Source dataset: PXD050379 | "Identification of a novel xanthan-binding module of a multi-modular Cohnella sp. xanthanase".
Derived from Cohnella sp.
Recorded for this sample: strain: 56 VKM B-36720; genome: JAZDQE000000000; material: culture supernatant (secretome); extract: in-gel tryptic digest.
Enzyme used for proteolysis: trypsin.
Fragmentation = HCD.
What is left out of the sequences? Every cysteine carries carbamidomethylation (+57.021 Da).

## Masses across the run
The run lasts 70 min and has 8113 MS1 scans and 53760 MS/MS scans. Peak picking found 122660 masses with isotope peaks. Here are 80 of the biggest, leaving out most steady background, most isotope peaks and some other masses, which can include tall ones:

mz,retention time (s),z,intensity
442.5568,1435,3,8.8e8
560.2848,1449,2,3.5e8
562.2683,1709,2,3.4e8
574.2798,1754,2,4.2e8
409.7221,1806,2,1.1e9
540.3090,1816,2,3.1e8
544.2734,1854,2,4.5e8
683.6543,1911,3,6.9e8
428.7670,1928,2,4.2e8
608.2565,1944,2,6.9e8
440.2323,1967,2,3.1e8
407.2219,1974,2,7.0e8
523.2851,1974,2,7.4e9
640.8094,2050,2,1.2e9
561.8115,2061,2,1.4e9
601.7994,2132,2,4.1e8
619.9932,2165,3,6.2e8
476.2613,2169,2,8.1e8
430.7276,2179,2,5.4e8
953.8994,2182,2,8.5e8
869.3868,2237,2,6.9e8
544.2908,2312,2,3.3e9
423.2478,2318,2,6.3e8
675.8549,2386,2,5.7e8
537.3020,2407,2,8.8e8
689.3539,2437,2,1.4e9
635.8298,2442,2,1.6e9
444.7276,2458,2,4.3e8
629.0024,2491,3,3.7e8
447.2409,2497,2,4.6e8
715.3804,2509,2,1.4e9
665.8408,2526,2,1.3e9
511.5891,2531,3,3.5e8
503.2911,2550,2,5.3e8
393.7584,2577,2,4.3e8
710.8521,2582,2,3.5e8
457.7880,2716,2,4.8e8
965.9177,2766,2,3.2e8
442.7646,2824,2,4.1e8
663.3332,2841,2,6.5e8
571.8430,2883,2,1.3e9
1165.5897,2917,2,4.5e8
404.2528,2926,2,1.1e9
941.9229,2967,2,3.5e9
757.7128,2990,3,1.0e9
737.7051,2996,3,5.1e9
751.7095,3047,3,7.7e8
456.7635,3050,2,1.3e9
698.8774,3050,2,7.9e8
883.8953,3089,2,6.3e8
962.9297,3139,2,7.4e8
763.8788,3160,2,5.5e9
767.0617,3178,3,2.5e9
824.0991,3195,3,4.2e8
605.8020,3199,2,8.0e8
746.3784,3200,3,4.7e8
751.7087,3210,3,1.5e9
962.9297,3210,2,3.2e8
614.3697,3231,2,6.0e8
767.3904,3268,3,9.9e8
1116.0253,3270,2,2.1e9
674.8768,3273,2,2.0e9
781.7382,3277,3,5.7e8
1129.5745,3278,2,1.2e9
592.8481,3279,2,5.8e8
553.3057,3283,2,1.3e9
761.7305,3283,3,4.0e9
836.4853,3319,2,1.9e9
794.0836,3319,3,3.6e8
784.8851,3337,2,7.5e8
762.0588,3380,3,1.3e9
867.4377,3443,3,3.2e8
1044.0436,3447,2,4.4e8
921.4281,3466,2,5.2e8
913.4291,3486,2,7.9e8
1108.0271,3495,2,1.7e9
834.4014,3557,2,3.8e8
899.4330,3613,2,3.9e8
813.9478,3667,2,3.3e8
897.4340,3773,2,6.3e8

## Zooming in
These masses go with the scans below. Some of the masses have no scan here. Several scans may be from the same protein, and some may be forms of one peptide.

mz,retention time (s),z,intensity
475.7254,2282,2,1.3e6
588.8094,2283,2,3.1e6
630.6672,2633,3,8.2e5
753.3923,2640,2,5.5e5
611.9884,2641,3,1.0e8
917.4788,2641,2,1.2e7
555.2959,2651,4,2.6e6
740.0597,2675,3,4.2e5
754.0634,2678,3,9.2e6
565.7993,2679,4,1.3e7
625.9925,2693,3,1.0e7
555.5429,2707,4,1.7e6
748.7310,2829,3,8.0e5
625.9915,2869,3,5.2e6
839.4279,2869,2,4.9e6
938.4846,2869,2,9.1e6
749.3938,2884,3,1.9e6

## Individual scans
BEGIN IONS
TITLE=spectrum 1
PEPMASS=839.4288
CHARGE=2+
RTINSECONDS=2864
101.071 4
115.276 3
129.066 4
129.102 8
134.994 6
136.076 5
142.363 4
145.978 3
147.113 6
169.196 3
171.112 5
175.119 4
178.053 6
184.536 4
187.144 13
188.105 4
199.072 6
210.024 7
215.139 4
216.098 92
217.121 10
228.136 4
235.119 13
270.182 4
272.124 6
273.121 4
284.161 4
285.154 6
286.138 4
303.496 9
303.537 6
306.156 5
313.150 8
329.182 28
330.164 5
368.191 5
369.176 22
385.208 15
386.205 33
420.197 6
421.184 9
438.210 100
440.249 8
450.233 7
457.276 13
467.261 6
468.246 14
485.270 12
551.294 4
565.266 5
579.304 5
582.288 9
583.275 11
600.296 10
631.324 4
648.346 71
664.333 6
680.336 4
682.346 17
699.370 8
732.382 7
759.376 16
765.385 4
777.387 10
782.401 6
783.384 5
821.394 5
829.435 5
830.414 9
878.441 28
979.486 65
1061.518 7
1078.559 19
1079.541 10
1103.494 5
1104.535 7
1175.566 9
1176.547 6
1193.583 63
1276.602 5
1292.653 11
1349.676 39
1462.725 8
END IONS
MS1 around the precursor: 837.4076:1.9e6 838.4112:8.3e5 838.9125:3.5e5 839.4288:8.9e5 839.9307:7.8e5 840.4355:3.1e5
Leading candidate: TNLGVDVTTEPLPHAN
Conf.: 99%
Peak assignments: 171.112 internal LG; 188.105 a2; 199.072 b2-NH3; 216.098 b2; 228.136 internal NL; 235.119 internal PH; 270.182 internal LGV; 272.124 internal GVD; 285.154 internal NLG; 306.156 internal PHA; 329.182 b3; 368.191 b4-H2O; 369.176 b4-NH3; 385.208 internal LGVD; 386.205 b4; 420.197 y4-H2O; 421.184 y4-NH3; 438.210 y4; 457.276 a5; 467.261 b5-H2O; 468.246 b5-NH3; 485.270 b5; 551.294 y5; 582.288 b6-H2O; 583.275 b6-NH3; 600.296 b6; 631.324 y6-NH3; 648.346 y6; 682.346 b7-NH3; 699.370 b7; 759.376 y7-H2O; 777.387 y7; 782.401 b8-H2O; 783.384 b8-NH3; 830.414 parent-H2O++; 878.441 y8; 979.486 y9; 1061.518 y10-NH3; 1078.559 y10; 1175.566 y11-H2O; 1176.547 y11-NH3; 1193.583 y11; 1292.653 y12; 1349.676 y13

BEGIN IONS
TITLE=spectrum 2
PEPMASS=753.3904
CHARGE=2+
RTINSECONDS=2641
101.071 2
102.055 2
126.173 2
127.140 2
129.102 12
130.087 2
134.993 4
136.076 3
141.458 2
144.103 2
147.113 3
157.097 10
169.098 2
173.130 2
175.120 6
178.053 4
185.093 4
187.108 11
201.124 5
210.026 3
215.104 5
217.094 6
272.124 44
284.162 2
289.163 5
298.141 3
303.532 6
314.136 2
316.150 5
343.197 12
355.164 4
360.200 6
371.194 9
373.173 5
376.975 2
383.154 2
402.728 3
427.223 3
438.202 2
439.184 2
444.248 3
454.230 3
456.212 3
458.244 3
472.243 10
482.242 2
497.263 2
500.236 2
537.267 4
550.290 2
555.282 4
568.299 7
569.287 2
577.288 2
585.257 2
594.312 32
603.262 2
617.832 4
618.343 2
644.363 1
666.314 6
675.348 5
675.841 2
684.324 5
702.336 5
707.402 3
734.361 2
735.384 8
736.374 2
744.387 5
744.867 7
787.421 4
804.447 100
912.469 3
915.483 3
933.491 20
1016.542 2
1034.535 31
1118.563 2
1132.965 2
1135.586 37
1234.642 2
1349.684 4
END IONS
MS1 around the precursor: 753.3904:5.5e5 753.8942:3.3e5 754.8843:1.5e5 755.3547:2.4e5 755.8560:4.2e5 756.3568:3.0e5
Leading candidate: GVDVTTEPLPHANR
Conf.: 99%
Peak assignments: 102.055 E immonium; 129.102 a2; 157.097 b2; 173.130 internal VT-CO; 175.120 y1; 187.108 internal VD-CO; 201.124 internal VT; 215.104 internal VD; 272.124 b3; 289.163 y2; 298.141 internal DVT-H2O; 316.150 internal DVT; 343.197 a4; 360.200 y3; 371.194 b4; 402.728 y7++; 444.248 a5; 454.230 b5-H2O; 458.244 y8-H2O++; 472.243 b5; 497.263 y4; 555.282 b6-H2O; 568.299 y10++; 577.288 y5-NH3; 594.312 y5; 617.832 y11++; 675.348 y12++; 684.324 b7-H2O; 702.336 b7; 707.402 y6; 744.387 parent-H2O++; 787.421 y7-NH3; 804.447 y7; 912.469 b9; 915.483 y8-H2O; 933.491 y8; 1016.542 y9-H2O; 1034.535 y9; 1118.563 y10-NH3; 1135.586 y10; 1234.642 y11; 1349.684 y12

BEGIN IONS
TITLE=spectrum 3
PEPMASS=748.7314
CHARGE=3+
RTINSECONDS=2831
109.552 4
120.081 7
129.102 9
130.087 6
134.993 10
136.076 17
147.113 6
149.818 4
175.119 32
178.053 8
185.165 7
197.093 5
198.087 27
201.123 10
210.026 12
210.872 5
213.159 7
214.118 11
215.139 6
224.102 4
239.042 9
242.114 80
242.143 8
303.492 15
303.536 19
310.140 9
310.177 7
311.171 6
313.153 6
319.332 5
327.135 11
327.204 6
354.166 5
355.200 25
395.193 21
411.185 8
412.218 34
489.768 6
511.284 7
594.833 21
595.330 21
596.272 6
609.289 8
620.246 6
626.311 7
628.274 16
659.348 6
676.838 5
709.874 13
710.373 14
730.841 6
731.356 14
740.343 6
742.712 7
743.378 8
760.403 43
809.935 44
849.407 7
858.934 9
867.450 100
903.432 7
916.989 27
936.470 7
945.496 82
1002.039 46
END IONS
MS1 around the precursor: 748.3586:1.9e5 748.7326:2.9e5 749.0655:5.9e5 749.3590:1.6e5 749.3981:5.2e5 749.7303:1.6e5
Leading candidate: [+26.0157]-TNLGVDVTTEPLPHANRLDR
Conf.: 75%
Lower-ranked matches: other (25%)
Peak assignments: 175.119 y1; 201.123 internal VT; 214.118 a2; 224.102 b2-H2O; 242.114 b2; 327.204 a3; 355.200 b3; 395.193 b4-NH3; 412.218 b4; 489.768 y8++; 511.284 b5; 594.833 y10++; 595.330 y10++ isotope; 609.289 b6-NH3; 626.311 b6; 659.348 y11++; 709.874 y12++; 710.373 y12++ isotope; 760.403 y13++; 809.935 y14++; 858.934 y15-NH3++; 867.450 y15++; 916.989 y16++; 945.496 y17++; 1002.039 y18++

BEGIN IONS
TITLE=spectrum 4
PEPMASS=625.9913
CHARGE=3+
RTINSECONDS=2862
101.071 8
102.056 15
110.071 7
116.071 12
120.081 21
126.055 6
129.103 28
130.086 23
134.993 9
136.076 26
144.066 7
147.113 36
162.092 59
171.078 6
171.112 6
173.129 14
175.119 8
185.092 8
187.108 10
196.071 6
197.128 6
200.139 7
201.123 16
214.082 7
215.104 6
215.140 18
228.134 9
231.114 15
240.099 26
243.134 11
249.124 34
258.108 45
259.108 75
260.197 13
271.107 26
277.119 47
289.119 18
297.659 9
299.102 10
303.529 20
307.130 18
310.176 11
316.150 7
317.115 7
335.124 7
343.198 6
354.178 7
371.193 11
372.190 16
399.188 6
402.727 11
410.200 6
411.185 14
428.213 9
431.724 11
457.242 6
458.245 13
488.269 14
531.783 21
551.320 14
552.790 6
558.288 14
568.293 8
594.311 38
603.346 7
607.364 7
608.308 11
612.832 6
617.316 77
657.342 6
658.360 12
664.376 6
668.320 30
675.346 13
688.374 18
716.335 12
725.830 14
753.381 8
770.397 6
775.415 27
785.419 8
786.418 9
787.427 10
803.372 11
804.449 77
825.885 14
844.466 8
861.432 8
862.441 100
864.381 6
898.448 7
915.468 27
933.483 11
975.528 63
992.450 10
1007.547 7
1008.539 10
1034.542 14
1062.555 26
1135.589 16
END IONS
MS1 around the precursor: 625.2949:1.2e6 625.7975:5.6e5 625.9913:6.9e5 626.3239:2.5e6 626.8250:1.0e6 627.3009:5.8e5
Compared with scan 2, this peptide measures about 370.19 Da heavier. Shared peaks include scan 2's y5, y7, y7++, y8, y9, y10, y10++ and y12++.
Leading candidate: [+42.0106]-TNLGVDVTTEPLPHANR
Conf.: 85%
Lower-ranked matches: other (15%)
Peak assignments: 102.056 E immonium; 110.071 H immonium; 116.071 a1; 144.066 b1; 175.119 y1; 240.099 b2-H2O; 258.108 b2; 297.659 y5++; 316.150 internal DVT; 343.198 a3; 371.193 b3; 402.727 y7++; 410.200 b4-H2O; 411.185 b4-NH3; 428.213 b4; 458.245 y8-H2O++; 568.293 y10++; 594.311 y5; 675.346 y12++; 753.381 y14++; 787.427 y7-NH3; 804.449 y7; 915.468 y8-H2O; 933.483 y8; 1034.542 y9; 1135.589 y10

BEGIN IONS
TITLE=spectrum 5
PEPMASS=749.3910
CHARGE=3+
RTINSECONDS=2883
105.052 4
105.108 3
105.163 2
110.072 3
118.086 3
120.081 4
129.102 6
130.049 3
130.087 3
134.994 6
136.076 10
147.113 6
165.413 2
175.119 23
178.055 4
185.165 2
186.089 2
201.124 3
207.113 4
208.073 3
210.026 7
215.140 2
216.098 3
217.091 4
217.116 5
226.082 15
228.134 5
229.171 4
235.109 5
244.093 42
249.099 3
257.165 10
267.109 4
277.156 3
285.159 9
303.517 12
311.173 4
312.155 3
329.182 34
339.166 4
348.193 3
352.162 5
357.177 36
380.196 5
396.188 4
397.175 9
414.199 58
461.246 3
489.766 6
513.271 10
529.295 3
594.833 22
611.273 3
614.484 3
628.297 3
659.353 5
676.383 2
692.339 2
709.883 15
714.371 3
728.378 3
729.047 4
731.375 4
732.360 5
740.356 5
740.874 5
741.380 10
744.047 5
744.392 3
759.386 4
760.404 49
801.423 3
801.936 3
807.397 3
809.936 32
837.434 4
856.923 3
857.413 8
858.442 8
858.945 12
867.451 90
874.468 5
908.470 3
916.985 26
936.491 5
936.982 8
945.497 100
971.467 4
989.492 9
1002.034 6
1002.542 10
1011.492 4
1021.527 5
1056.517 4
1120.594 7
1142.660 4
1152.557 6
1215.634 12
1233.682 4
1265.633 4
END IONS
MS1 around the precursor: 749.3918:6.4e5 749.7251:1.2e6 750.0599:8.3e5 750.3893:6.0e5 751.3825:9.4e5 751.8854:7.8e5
Leading candidate: [+27.9949]-TNLGVDVTTEPLPHANRLDR
Conf.: 90%
Peak assignments: 110.072 H immonium; 130.049 b1; 175.119 y1; 186.089 internal AN; 201.124 internal VT; 216.098 a2; 226.082 b2-H2O; 228.134 internal NL; 244.093 b2; 329.182 a3; 339.166 b3-H2O; 357.177 b3; 396.188 b4-H2O; 397.175 b4-NH3; 414.199 b4; 489.766 y8++; 513.271 b5; 594.833 y10++; 611.273 b6-NH3; 628.297 b6; 659.353 y11++; 709.883 y12++; 760.404 y13++; 801.423 y14-NH3++; 809.936 y14++; 858.442 y15-H2O++; 858.945 y15-NH3++; 867.451 y15++; 908.470 y16-NH3++; 916.985 y16++; 936.491 y17-H2O++; 936.982 y17-NH3++; 945.497 y17++; 1002.034 y18++; 1002.542 y18++ isotope

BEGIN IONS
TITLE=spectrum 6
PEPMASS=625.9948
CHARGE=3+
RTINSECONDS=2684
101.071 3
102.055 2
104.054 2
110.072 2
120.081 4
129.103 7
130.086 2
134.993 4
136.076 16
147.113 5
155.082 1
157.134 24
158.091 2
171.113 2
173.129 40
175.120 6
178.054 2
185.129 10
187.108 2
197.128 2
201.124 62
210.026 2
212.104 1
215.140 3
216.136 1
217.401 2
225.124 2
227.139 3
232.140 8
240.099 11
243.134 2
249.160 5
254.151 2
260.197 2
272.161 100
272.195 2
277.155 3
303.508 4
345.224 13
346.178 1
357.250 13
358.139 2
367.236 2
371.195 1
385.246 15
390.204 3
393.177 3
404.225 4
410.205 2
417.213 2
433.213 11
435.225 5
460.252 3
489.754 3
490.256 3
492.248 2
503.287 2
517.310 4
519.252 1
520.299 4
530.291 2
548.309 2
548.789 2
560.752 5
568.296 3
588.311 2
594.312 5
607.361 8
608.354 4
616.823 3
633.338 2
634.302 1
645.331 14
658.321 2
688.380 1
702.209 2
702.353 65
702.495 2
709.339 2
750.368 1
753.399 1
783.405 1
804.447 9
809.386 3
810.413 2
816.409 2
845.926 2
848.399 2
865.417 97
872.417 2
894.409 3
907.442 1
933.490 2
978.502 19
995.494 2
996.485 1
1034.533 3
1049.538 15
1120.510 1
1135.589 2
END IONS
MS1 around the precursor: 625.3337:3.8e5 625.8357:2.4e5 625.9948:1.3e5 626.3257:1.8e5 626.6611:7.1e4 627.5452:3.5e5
Leading candidate: [+42.0106]-TNLGVDVTTEPLPHANR
Conf.: 40%
Lower-ranked matches: other (60%)
Peak assignments: 102.055 E immonium; 110.072 H immonium; 158.091 y1-NH3; 175.120 y1; 240.099 b2-H2O; 371.195 b3; 410.205 b4-H2O; 568.296 y10++; 594.312 y5; 750.368 b14-NH3++; 753.399 y14++; 804.447 y7; 933.490 y8; 1034.533 y9; 1135.589 y10

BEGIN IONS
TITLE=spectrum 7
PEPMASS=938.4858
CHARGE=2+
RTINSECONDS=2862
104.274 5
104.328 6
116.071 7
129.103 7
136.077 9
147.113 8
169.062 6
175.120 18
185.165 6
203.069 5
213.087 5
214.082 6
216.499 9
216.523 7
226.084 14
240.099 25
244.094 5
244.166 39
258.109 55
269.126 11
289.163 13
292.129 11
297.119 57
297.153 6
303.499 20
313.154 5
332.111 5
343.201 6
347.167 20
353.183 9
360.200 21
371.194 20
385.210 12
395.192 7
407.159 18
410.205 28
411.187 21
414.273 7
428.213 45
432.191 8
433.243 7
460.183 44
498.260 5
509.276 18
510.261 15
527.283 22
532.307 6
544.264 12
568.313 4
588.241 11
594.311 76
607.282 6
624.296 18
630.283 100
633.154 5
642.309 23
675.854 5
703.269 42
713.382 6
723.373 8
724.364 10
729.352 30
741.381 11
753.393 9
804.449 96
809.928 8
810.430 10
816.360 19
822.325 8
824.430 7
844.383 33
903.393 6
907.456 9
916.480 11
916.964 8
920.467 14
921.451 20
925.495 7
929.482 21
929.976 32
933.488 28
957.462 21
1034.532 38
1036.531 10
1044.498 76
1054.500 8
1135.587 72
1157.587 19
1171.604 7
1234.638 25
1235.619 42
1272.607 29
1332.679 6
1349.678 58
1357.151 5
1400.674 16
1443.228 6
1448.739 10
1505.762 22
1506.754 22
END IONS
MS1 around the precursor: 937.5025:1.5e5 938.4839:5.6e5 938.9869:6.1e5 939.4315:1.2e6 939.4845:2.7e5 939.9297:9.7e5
Leading candidate: [+42.0106]-TNLGVDVTTEPLPHANR
Conf.: 35%
Lower-ranked matches: other (65%)
Peak assignments: 116.071 a1; 175.120 y1; 240.099 b2-H2O; 258.109 b2; 289.163 y2; 343.201 a3; 353.183 b3-H2O; 360.200 y3; 371.194 b3; 385.210 internal LGVD; 410.205 b4-H2O; 411.187 b4-NH3; 428.213 b4; 509.276 b5-H2O; 510.261 b5-NH3; 527.283 b5; 594.311 y5; 624.296 b6-H2O; 642.309 b6; 713.382 a7; 723.373 b7-H2O; 741.381 b7; 753.393 y14++; 804.449 y7; 809.928 y15++; 810.430 y15++ isotope; 929.482 parent-H2O++; 929.976 parent-NH3++; 933.488 y8; 1034.532 y9; 1054.500 b10-H2O; 1135.587 y10; 1234.638 y11; 1349.678 y12; 1448.739 y13; 1505.762 y14; 1506.754 y14 isotope

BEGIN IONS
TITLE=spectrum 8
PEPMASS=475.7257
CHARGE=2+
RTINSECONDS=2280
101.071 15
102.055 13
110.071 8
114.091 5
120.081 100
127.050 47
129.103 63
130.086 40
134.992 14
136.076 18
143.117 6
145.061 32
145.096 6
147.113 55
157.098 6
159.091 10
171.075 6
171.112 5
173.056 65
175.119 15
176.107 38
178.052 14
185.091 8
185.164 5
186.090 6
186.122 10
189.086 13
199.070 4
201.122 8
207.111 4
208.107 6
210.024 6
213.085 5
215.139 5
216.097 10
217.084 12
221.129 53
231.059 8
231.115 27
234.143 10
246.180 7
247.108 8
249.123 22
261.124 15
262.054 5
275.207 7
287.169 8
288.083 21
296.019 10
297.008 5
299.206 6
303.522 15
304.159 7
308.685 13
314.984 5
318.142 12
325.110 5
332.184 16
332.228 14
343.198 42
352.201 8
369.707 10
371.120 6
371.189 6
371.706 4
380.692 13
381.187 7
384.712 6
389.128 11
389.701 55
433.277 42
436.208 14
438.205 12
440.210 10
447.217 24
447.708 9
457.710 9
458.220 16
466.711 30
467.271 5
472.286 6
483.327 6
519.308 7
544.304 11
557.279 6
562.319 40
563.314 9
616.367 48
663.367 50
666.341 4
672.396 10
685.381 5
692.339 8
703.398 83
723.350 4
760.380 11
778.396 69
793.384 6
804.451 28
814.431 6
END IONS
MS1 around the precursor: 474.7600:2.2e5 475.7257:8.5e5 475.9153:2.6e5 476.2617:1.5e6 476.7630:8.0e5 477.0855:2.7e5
Leading candidate: GDDTETGKK
Conf.: 99%
Peak assignments: 102.055 E immonium; 129.103 y1-H2O; 130.086 y1-NH3; 145.061 a2; 147.113 y1; 173.056 b2; 275.207 y2; 287.169 internal TGK; 288.083 b3; 332.184 y6++; 332.228 y3; 371.120 b4-H2O; 380.692 y7-H2O++; 381.187 y7-NH3++; 389.128 b4; 389.701 y7++; 433.277 y4; 438.205 y8-H2O++; 447.217 y8++; 544.304 y5-H2O; 562.319 y5; 663.367 y6; 760.380 y7-H2O; 778.396 y7

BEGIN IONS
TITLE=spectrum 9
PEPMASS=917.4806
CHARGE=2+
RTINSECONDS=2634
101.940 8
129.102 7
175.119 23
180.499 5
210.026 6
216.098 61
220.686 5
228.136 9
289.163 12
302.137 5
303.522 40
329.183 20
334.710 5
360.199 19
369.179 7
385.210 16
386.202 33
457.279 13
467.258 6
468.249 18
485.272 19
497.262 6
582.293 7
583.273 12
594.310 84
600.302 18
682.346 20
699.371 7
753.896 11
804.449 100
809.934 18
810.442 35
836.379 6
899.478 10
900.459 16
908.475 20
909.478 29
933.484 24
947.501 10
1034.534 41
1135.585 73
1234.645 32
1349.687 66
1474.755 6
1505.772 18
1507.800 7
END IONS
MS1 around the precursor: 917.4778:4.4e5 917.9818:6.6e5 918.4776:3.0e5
Against scan 4, this peptide measures about 42.01 Da lighter. Shared peaks include that scan's y1, y5, y7, y8, y9 and y10. Moved by the same mass: that scan's b2 to 216.098, b3 to 329.183, b4 to 386.202.
Leading candidate: TNLGVDVTTEPLPHANR
Conf.: 99%
Peak assignments: 175.119 y1; 216.098 b2; 228.136 internal NL; 289.163 y2; 329.183 b3; 360.199 y3; 369.179 b4-NH3; 385.210 internal LGVD; 386.202 b4; 457.279 a5; 467.258 b5-H2O; 468.249 b5-NH3; 485.272 b5; 497.262 y4; 582.293 b6-H2O; 583.273 b6-NH3; 594.310 y5; 600.302 b6; 682.346 b7-NH3; 699.371 b7; 804.449 y7; 809.934 y15++; 908.475 parent-H2O++; 933.484 y8; 1034.534 y9; 1135.585 y10; 1234.645 y11; 1349.687 y12; 1474.755 b14; 1505.772 y14

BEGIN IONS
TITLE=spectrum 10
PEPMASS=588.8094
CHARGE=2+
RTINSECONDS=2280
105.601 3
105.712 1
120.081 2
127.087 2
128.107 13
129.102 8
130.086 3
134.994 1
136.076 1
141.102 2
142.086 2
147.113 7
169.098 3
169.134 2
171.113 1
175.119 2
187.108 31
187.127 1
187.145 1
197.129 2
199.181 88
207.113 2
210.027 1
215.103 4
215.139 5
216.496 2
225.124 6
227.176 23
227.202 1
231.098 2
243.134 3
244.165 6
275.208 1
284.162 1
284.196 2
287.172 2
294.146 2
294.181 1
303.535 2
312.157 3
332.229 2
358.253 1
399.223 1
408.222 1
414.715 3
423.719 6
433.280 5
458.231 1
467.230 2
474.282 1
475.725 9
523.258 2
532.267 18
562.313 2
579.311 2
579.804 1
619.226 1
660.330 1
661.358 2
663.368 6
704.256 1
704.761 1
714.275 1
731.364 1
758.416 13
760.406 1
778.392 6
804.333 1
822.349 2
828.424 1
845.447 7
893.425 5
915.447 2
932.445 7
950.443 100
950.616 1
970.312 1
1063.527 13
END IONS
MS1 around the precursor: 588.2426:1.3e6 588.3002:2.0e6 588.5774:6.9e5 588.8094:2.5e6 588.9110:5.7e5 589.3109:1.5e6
Against scan 8, the neutral mass is about 226.17 Da heavier. The two peak together, so the shorter may have broken off the longer in the ion source. Recurring here: scan 8's y1, y2, y3, y4, y6 and y7. Moved by the same mass: that scan's b2 to 399.223 (b4 here).
Leading candidate: IIGDDTETGKK
Conf.: 99%
Peak assignments: 129.102 y1-H2O; 130.086 y1-NH3; 147.113 y1; 171.113 internal IG; 199.181 a2; 227.176 b2; 231.098 internal TE; 275.208 y2; 284.196 b3; 287.172 internal TGK; 332.229 y3; 399.223 b4; 433.280 y4; 475.725 y9++; 523.258 y10-H2O++; 532.267 y10++; 579.804 parent-H2O++; 663.368 y6; 778.392 y7; 893.425 y8; 950.443 y9; 1063.527 y10

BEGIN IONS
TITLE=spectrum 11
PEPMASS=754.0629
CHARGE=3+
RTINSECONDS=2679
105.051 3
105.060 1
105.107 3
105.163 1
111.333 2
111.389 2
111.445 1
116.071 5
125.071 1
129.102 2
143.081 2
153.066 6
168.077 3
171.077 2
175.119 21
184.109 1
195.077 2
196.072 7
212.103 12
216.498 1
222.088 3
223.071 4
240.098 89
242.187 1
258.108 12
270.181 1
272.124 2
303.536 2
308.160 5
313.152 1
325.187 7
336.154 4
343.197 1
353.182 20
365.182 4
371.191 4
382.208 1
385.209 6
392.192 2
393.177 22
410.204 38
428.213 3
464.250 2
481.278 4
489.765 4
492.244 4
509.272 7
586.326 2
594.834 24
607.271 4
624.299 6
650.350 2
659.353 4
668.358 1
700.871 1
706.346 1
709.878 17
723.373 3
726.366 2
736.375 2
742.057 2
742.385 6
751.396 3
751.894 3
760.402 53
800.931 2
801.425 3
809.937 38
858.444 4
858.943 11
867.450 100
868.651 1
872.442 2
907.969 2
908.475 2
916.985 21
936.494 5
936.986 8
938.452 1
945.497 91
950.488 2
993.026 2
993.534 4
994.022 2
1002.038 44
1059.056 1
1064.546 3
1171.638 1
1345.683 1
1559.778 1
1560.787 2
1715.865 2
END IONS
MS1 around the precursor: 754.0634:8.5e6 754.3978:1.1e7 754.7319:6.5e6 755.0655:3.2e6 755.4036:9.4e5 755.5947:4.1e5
Relative to scan 4, the neutral mass is about 384.21 Da heavier. The peaks in common include scan 4's b2, b3, b4 and y1. Shifted by that mass, divided by the ion's charge: scan 4's y5++ to 489.765 (y8++ here), y7++ to 594.834 (y10++ here), y10++ to 760.402 (y13++ here), y12++ to 867.450 (y15++ here), y14++ to 945.497 (y17++ here).
Leading candidate: [+42.0106]-TNLGVDVTTEPLPHANRLDR
Conf.: 80%
Lower-ranked matches: other (20%)
Peak assignments: 116.071 a1; 175.119 y1; 240.098 b2-H2O; 258.108 b2; 270.181 internal LGV; 272.124 internal GVD; 343.197 a3; 353.182 b3-H2O; 371.191 b3; 385.209 internal LGVD; 410.204 b4-H2O; 428.213 b4; 489.765 y8++; 509.272 b5-H2O; 586.326 y10-NH3++; 594.834 y10++; 624.299 b6-H2O; 650.350 y11-H2O++; 659.353 y11++; 668.358 y18+++; 700.871 y12-H2O++; 709.878 y12++; 723.373 b7-H2O; 751.396 y13-H2O++; 751.894 y13-NH3++; 760.402 y13++; 800.931 y14-H2O++; 801.425 y14-NH3++; 809.937 y14++; 858.444 y15-H2O++; 858.943 y15-NH3++; 867.450 y15++; 908.475 y16-NH3++; 916.985 y16++; 936.494 y17-H2O++; 936.986 y17-NH3++; 945.497 y17++; 993.026 y18-H2O++; 993.534 y18-H2O++ isotope; 1002.038 y18++; 1059.056 y19++; 1171.638 y10-NH3

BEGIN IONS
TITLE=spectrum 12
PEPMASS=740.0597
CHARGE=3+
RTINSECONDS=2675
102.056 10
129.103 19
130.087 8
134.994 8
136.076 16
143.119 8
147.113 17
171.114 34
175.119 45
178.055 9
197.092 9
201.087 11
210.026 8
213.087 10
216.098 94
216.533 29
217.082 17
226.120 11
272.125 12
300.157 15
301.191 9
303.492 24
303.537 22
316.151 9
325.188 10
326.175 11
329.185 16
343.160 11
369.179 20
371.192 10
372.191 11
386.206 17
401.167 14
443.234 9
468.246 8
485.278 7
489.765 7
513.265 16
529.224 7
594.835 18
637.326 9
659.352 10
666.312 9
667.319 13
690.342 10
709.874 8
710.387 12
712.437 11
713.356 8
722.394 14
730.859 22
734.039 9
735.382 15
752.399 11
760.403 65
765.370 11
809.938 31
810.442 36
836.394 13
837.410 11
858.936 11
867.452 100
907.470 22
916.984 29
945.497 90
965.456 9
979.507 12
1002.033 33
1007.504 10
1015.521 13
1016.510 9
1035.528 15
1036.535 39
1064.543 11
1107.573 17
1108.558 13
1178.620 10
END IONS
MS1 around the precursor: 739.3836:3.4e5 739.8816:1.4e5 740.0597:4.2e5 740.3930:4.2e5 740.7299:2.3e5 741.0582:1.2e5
Against scan 5, the neutral mass is about 27.99 Da lighter. The peaks in common include that scan's y11++, y12++, y13++, y14++, y15++, y16++, y17++ and y18++. Moved by the same mass: that scan's b2 to 216.098, b3 to 329.185, b4 to 386.206, b5 to 485.278.
Leading candidate: TNLGVDVTTEPLPHANRLDR
Conf.: 99%
Peak assignments: 102.056 E immonium; 143.119 internal LG-CO; 171.114 internal LG; 175.119 y1; 216.098 b2; 272.125 internal GVD; 301.191 a3; 316.151 internal DVT; 329.185 b3; 369.179 b4-NH3; 371.192 internal GVDV; 386.206 b4; 468.246 b5-NH3; 485.278 b5; 489.765 y8++; 594.835 y10++; 659.352 y11++; 709.874 y12++; 760.403 y13++; 809.938 y14++; 810.442 y14++ isotope; 858.936 y15-NH3++; 867.452 y15++; 916.984 y16++; 945.497 y17++; 1002.033 y18++

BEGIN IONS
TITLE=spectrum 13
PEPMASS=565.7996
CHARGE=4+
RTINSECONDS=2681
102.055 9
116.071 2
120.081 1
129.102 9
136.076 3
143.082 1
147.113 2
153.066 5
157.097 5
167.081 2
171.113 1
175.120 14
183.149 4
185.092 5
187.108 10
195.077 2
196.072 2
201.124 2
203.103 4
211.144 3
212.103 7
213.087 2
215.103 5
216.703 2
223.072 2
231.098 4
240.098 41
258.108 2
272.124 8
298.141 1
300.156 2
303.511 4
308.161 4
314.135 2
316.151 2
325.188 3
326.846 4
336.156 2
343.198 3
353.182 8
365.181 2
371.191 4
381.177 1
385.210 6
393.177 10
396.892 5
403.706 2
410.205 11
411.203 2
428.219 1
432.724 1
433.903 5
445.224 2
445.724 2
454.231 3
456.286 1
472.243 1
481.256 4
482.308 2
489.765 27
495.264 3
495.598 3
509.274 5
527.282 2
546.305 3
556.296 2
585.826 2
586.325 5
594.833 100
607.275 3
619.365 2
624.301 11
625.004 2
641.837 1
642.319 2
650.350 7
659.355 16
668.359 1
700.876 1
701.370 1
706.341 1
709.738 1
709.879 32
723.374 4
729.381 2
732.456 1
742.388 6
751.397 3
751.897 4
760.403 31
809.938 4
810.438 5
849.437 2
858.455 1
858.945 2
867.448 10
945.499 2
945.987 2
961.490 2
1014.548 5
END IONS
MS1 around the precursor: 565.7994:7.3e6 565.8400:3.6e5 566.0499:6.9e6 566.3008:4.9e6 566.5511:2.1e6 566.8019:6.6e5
Against scan 12, this peptide measures about 42.01 Da heavier. The peaks in common include scan 12's y8++, y10++, y11++, y12++, y13++, y14++, y15++ and y17++. Shifted by that mass: scan 12's b2 to 258.108, b3 to 371.191, b5 to 527.282.
Leading candidate: [+42.0106]-TNLGVDVTTEPLPHANRLDR
Conf.: 85%
Lower-ranked matches: other (15%)
Peak assignments: 102.055 E immonium; 116.071 a1; 129.102 internal GV-CO; 157.097 internal GV; 171.113 internal LG; 175.120 y1; 183.149 internal PL-CO; 185.092 internal TT-H2O; 187.108 internal VD-CO; 201.124 internal VT; 203.103 internal TT; 211.144 internal PL; 213.087 internal TE-H2O; 215.103 internal VD; 231.098 internal TE; 240.098 b2-H2O; 258.108 b2; 272.124 internal GVD; 298.141 internal DVT-H2O; 316.151 internal DVT; 326.846 y8+++; 343.198 a3; 353.182 b3-H2O; 371.191 b3; 385.210 internal LGVD; 396.892 y10+++; 410.205 b4-H2O; 432.724 y7-NH3++; 481.256 y8-NH3++; 489.765 y8++; 509.274 b5-H2O; 527.282 b5; 546.305 y9++; 585.826 y10-H2O++; 586.325 y10-NH3++; 594.833 y10++; 624.301 b6-H2O; 650.350 y11-H2O++; 659.355 y11++; 668.359 y18+++; 700.876 y12-H2O++; 701.370 y12-NH3++; 709.879 y12++; 723.374 b7-H2O; 751.397 y13-H2O++; 751.897 y13-NH3++; 760.403 y13++; 809.938 y14++; 810.438 y14++ isotope; 858.945 y15-NH3++; 867.448 y15++; 945.499 y17++; 961.490 y8-NH3

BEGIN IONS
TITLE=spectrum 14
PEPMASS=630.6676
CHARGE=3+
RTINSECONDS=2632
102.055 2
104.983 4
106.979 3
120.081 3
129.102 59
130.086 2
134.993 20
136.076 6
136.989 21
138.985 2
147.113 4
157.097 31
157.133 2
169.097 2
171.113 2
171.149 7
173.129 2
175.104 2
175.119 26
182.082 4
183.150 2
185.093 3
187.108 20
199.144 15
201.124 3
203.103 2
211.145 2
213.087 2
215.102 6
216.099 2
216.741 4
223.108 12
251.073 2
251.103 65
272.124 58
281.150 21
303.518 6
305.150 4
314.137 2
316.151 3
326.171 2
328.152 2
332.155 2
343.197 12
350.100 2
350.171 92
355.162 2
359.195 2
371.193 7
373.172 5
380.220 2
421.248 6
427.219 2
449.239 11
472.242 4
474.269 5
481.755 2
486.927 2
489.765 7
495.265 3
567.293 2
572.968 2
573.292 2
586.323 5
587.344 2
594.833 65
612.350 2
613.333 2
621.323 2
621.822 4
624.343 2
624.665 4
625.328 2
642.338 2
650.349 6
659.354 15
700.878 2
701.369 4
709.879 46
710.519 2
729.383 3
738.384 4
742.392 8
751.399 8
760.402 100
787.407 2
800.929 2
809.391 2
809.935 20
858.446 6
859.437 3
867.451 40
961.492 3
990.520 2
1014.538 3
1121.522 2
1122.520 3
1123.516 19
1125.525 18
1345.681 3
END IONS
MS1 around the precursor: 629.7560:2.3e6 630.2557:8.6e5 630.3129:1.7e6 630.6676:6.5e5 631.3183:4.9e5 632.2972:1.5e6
Compared with scan 12, the neutral mass is about 328.18 Da lighter. The peaks in common include that scan's y1, y8++, y10++, y11++, y12++, y13++, y14++ and y15++. Moved by the same mass: that scan's b5 to 157.097 (b2 here).
Leading candidate: GVDVTTEPLPHANRLDR
Conf.: 99%
Peak assignments: 102.055 E immonium; 129.102 a2; 157.097 b2; 173.129 internal VT-CO; 175.119 y1; 183.150 internal PL-CO; 185.093 internal TT-H2O; 187.108 internal VD-CO; 201.124 internal VT; 203.103 internal TT; 211.145 internal PL; 215.102 internal VD; 272.124 b3; 316.151 internal DVT; 328.152 internal TEP; 343.197 a4; 371.193 b4; 472.242 b5; 489.765 y8++; 573.292 b6; 586.323 y10-NH3++; 594.833 y10++; 624.665 parent-H2O+++; 650.349 y11-H2O++; 659.354 y11++; 700.878 y12-H2O++; 701.369 y12-NH3++; 709.879 y12++; 751.399 y13-H2O++; 760.402 y13++; 800.929 b15++; 809.935 y14++; 858.446 b16++; 867.451 y15++; 961.492 y8-NH3

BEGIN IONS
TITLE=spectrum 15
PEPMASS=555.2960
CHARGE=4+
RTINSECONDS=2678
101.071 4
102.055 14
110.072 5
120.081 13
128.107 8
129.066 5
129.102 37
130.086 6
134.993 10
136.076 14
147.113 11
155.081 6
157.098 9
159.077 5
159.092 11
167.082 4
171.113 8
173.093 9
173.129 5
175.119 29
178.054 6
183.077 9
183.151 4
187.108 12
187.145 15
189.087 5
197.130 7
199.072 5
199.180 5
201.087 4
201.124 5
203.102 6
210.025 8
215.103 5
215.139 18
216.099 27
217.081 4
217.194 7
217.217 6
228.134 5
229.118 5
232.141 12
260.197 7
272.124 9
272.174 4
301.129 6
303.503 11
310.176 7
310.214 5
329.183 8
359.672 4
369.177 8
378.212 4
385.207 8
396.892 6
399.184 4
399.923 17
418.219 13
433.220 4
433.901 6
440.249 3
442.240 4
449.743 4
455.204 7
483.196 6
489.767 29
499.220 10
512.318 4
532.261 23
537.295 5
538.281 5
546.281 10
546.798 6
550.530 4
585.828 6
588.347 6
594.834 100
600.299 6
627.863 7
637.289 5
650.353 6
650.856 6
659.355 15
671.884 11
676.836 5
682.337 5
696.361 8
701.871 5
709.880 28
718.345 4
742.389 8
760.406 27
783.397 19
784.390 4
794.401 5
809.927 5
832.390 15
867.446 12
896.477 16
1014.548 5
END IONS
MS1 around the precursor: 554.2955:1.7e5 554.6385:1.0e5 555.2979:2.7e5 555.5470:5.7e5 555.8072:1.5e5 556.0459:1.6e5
Same neutral mass as scan 12, in a different charge state and at about the same time. The peaks in common include that scan's b3, y1, y8++, y10++, y11++, y12++, y13++ and y15++.
Leading candidate: TNLGVDVTTEPLPHANRLDR
Conf.: 99%
Peak assignments: 102.055 E immonium; 110.072 H immonium; 175.119 y1; 199.072 b2-NH3; 216.099 b2; 272.124 internal GVD; 329.183 b3; 369.177 b4-NH3; 385.207 internal LGVD; 396.892 y10+++; 489.767 y8++; 585.828 y10-H2O++; 594.834 y10++; 600.299 b6; 650.353 y11-H2O++; 650.856 y11-H2O++ isotope; 659.355 y11++; 682.337 b7-NH3; 709.880 y12++; 760.406 y13++; 783.397 b8-NH3; 867.446 y15++

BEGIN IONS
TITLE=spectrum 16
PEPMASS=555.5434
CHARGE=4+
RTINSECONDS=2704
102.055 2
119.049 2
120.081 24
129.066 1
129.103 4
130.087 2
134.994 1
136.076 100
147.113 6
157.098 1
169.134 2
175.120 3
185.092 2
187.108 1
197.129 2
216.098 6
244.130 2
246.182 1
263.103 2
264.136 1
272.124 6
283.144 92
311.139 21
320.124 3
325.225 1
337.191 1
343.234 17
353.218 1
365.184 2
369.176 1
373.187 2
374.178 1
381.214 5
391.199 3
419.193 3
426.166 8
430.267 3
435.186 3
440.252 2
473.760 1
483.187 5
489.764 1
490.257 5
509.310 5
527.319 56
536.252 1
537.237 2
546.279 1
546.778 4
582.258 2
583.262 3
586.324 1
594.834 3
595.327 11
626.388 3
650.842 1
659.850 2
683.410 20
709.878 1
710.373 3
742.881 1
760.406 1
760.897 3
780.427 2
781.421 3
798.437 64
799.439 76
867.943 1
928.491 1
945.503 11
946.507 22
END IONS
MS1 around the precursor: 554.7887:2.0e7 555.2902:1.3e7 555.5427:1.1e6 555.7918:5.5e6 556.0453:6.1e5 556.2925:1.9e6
Compared with scan 12, the neutral mass is about 0.99 Da heavier. Recurring here: scan 12's b2 and y1. Shifted by that mass, divided by the ion's charge: scan 12's y8++ to 490.257, y10++ to 595.327, y11++ to 659.850, y12++ to 710.373, y13++ to 760.897.
Leading candidate: TNLGVDVTTEPLPHAN[+0.9840]RLDR
Conf.: 60%
Lower-ranked matches: other (40%)
Peak assignments: 102.055 E immonium; 175.120 y1; 216.098 b2; 369.176 b4-NH3; 490.257 y8++; 586.324 y10-H2O++; 595.327 y10++; 650.842 y11-H2O++; 659.850 y11++; 710.373 y12++; 760.897 y13++; 867.943 y15++

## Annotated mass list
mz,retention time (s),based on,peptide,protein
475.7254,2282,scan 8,GDDTETGKK,Peptide ABC transporter substrate-binding protein (A0ABT6TL90)
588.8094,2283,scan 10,IIGDDTETGKK,Peptide ABC transporter substrate-binding protein (A0ABT6TL90)
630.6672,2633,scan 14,GVDVTTEPLPHANRLDR,Peptide ABC transporter substrate-binding protein (A0ABT6TL90)
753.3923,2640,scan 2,GVDVTTEPLPHANR,Peptide ABC transporter substrate-binding protein (A0ABT6TL90)
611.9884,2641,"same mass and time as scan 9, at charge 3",TNLGVDVTTEPLPHANR,Peptide ABC transporter substrate-binding protein (A0ABT6TL90)
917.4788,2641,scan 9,TNLGVDVTTEPLPHANR,Peptide ABC transporter substrate-binding protein (A0ABT6TL90)
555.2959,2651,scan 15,TNLGVDVTTEPLPHANRLDR,Peptide ABC transporter substrate-binding protein (A0ABT6TL90)
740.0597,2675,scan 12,TNLGVDVTTEPLPHANRLDR,Peptide ABC transporter substrate-binding protein (A0ABT6TL90)
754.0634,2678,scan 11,[+42.0106]-TNLGVDVTTEPLPHANRLDR (uncertain),"Peptide ABC transporter substrate-binding protein (A0ABT6TL90), if the peptide is right"
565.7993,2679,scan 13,[+42.0106]-TNLGVDVTTEPLPHANRLDR,Peptide ABC transporter substrate-binding protein (A0ABT6TL90)
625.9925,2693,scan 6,[+42.0106]-TNLGVDVTTEPLPHANR (only a guess),"Peptide ABC transporter substrate-binding protein (A0ABT6TL90), if the peptide is right"
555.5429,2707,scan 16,TNLGVDVTTEPLPHAN[+0.9840]RLDR (uncertain),"Peptide ABC transporter substrate-binding protein (A0ABT6TL90), if the peptide is right"
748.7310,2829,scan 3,[+26.0157]-TNLGVDVTTEPLPHANRLDR (uncertain),"Peptide ABC transporter substrate-binding protein (A0ABT6TL90), if the peptide is right"
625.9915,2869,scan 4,[+42.0106]-TNLGVDVTTEPLPHANR,Peptide ABC transporter substrate-binding protein (A0ABT6TL90)
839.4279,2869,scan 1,TNLGVDVTTEPLPHAN,Peptide ABC transporter substrate-binding protein (A0ABT6TL90)
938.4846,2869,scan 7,[+42.0106]-TNLGVDVTTEPLPHANR (only a guess),"Peptide ABC transporter substrate-binding protein (A0ABT6TL90), if the peptide is right"
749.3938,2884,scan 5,[+27.9949]-TNLGVDVTTEPLPHANRLDR,Peptide ABC transporter substrate-binding protein (A0ABT6TL90)

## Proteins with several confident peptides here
- Scans 1, 2, 4, 5, 8, 9, 10, 12, 13, 14 and 15: 7 peptides of Peptide ABC transporter substrate-binding protein (KB449_21935, A0ABT6TL90, Cohnella hashimotonis). These scans cover residues 412-422 and 433-452 of its 565 residues. Scans 3, 6, 7, 11 and 16 may belong here too.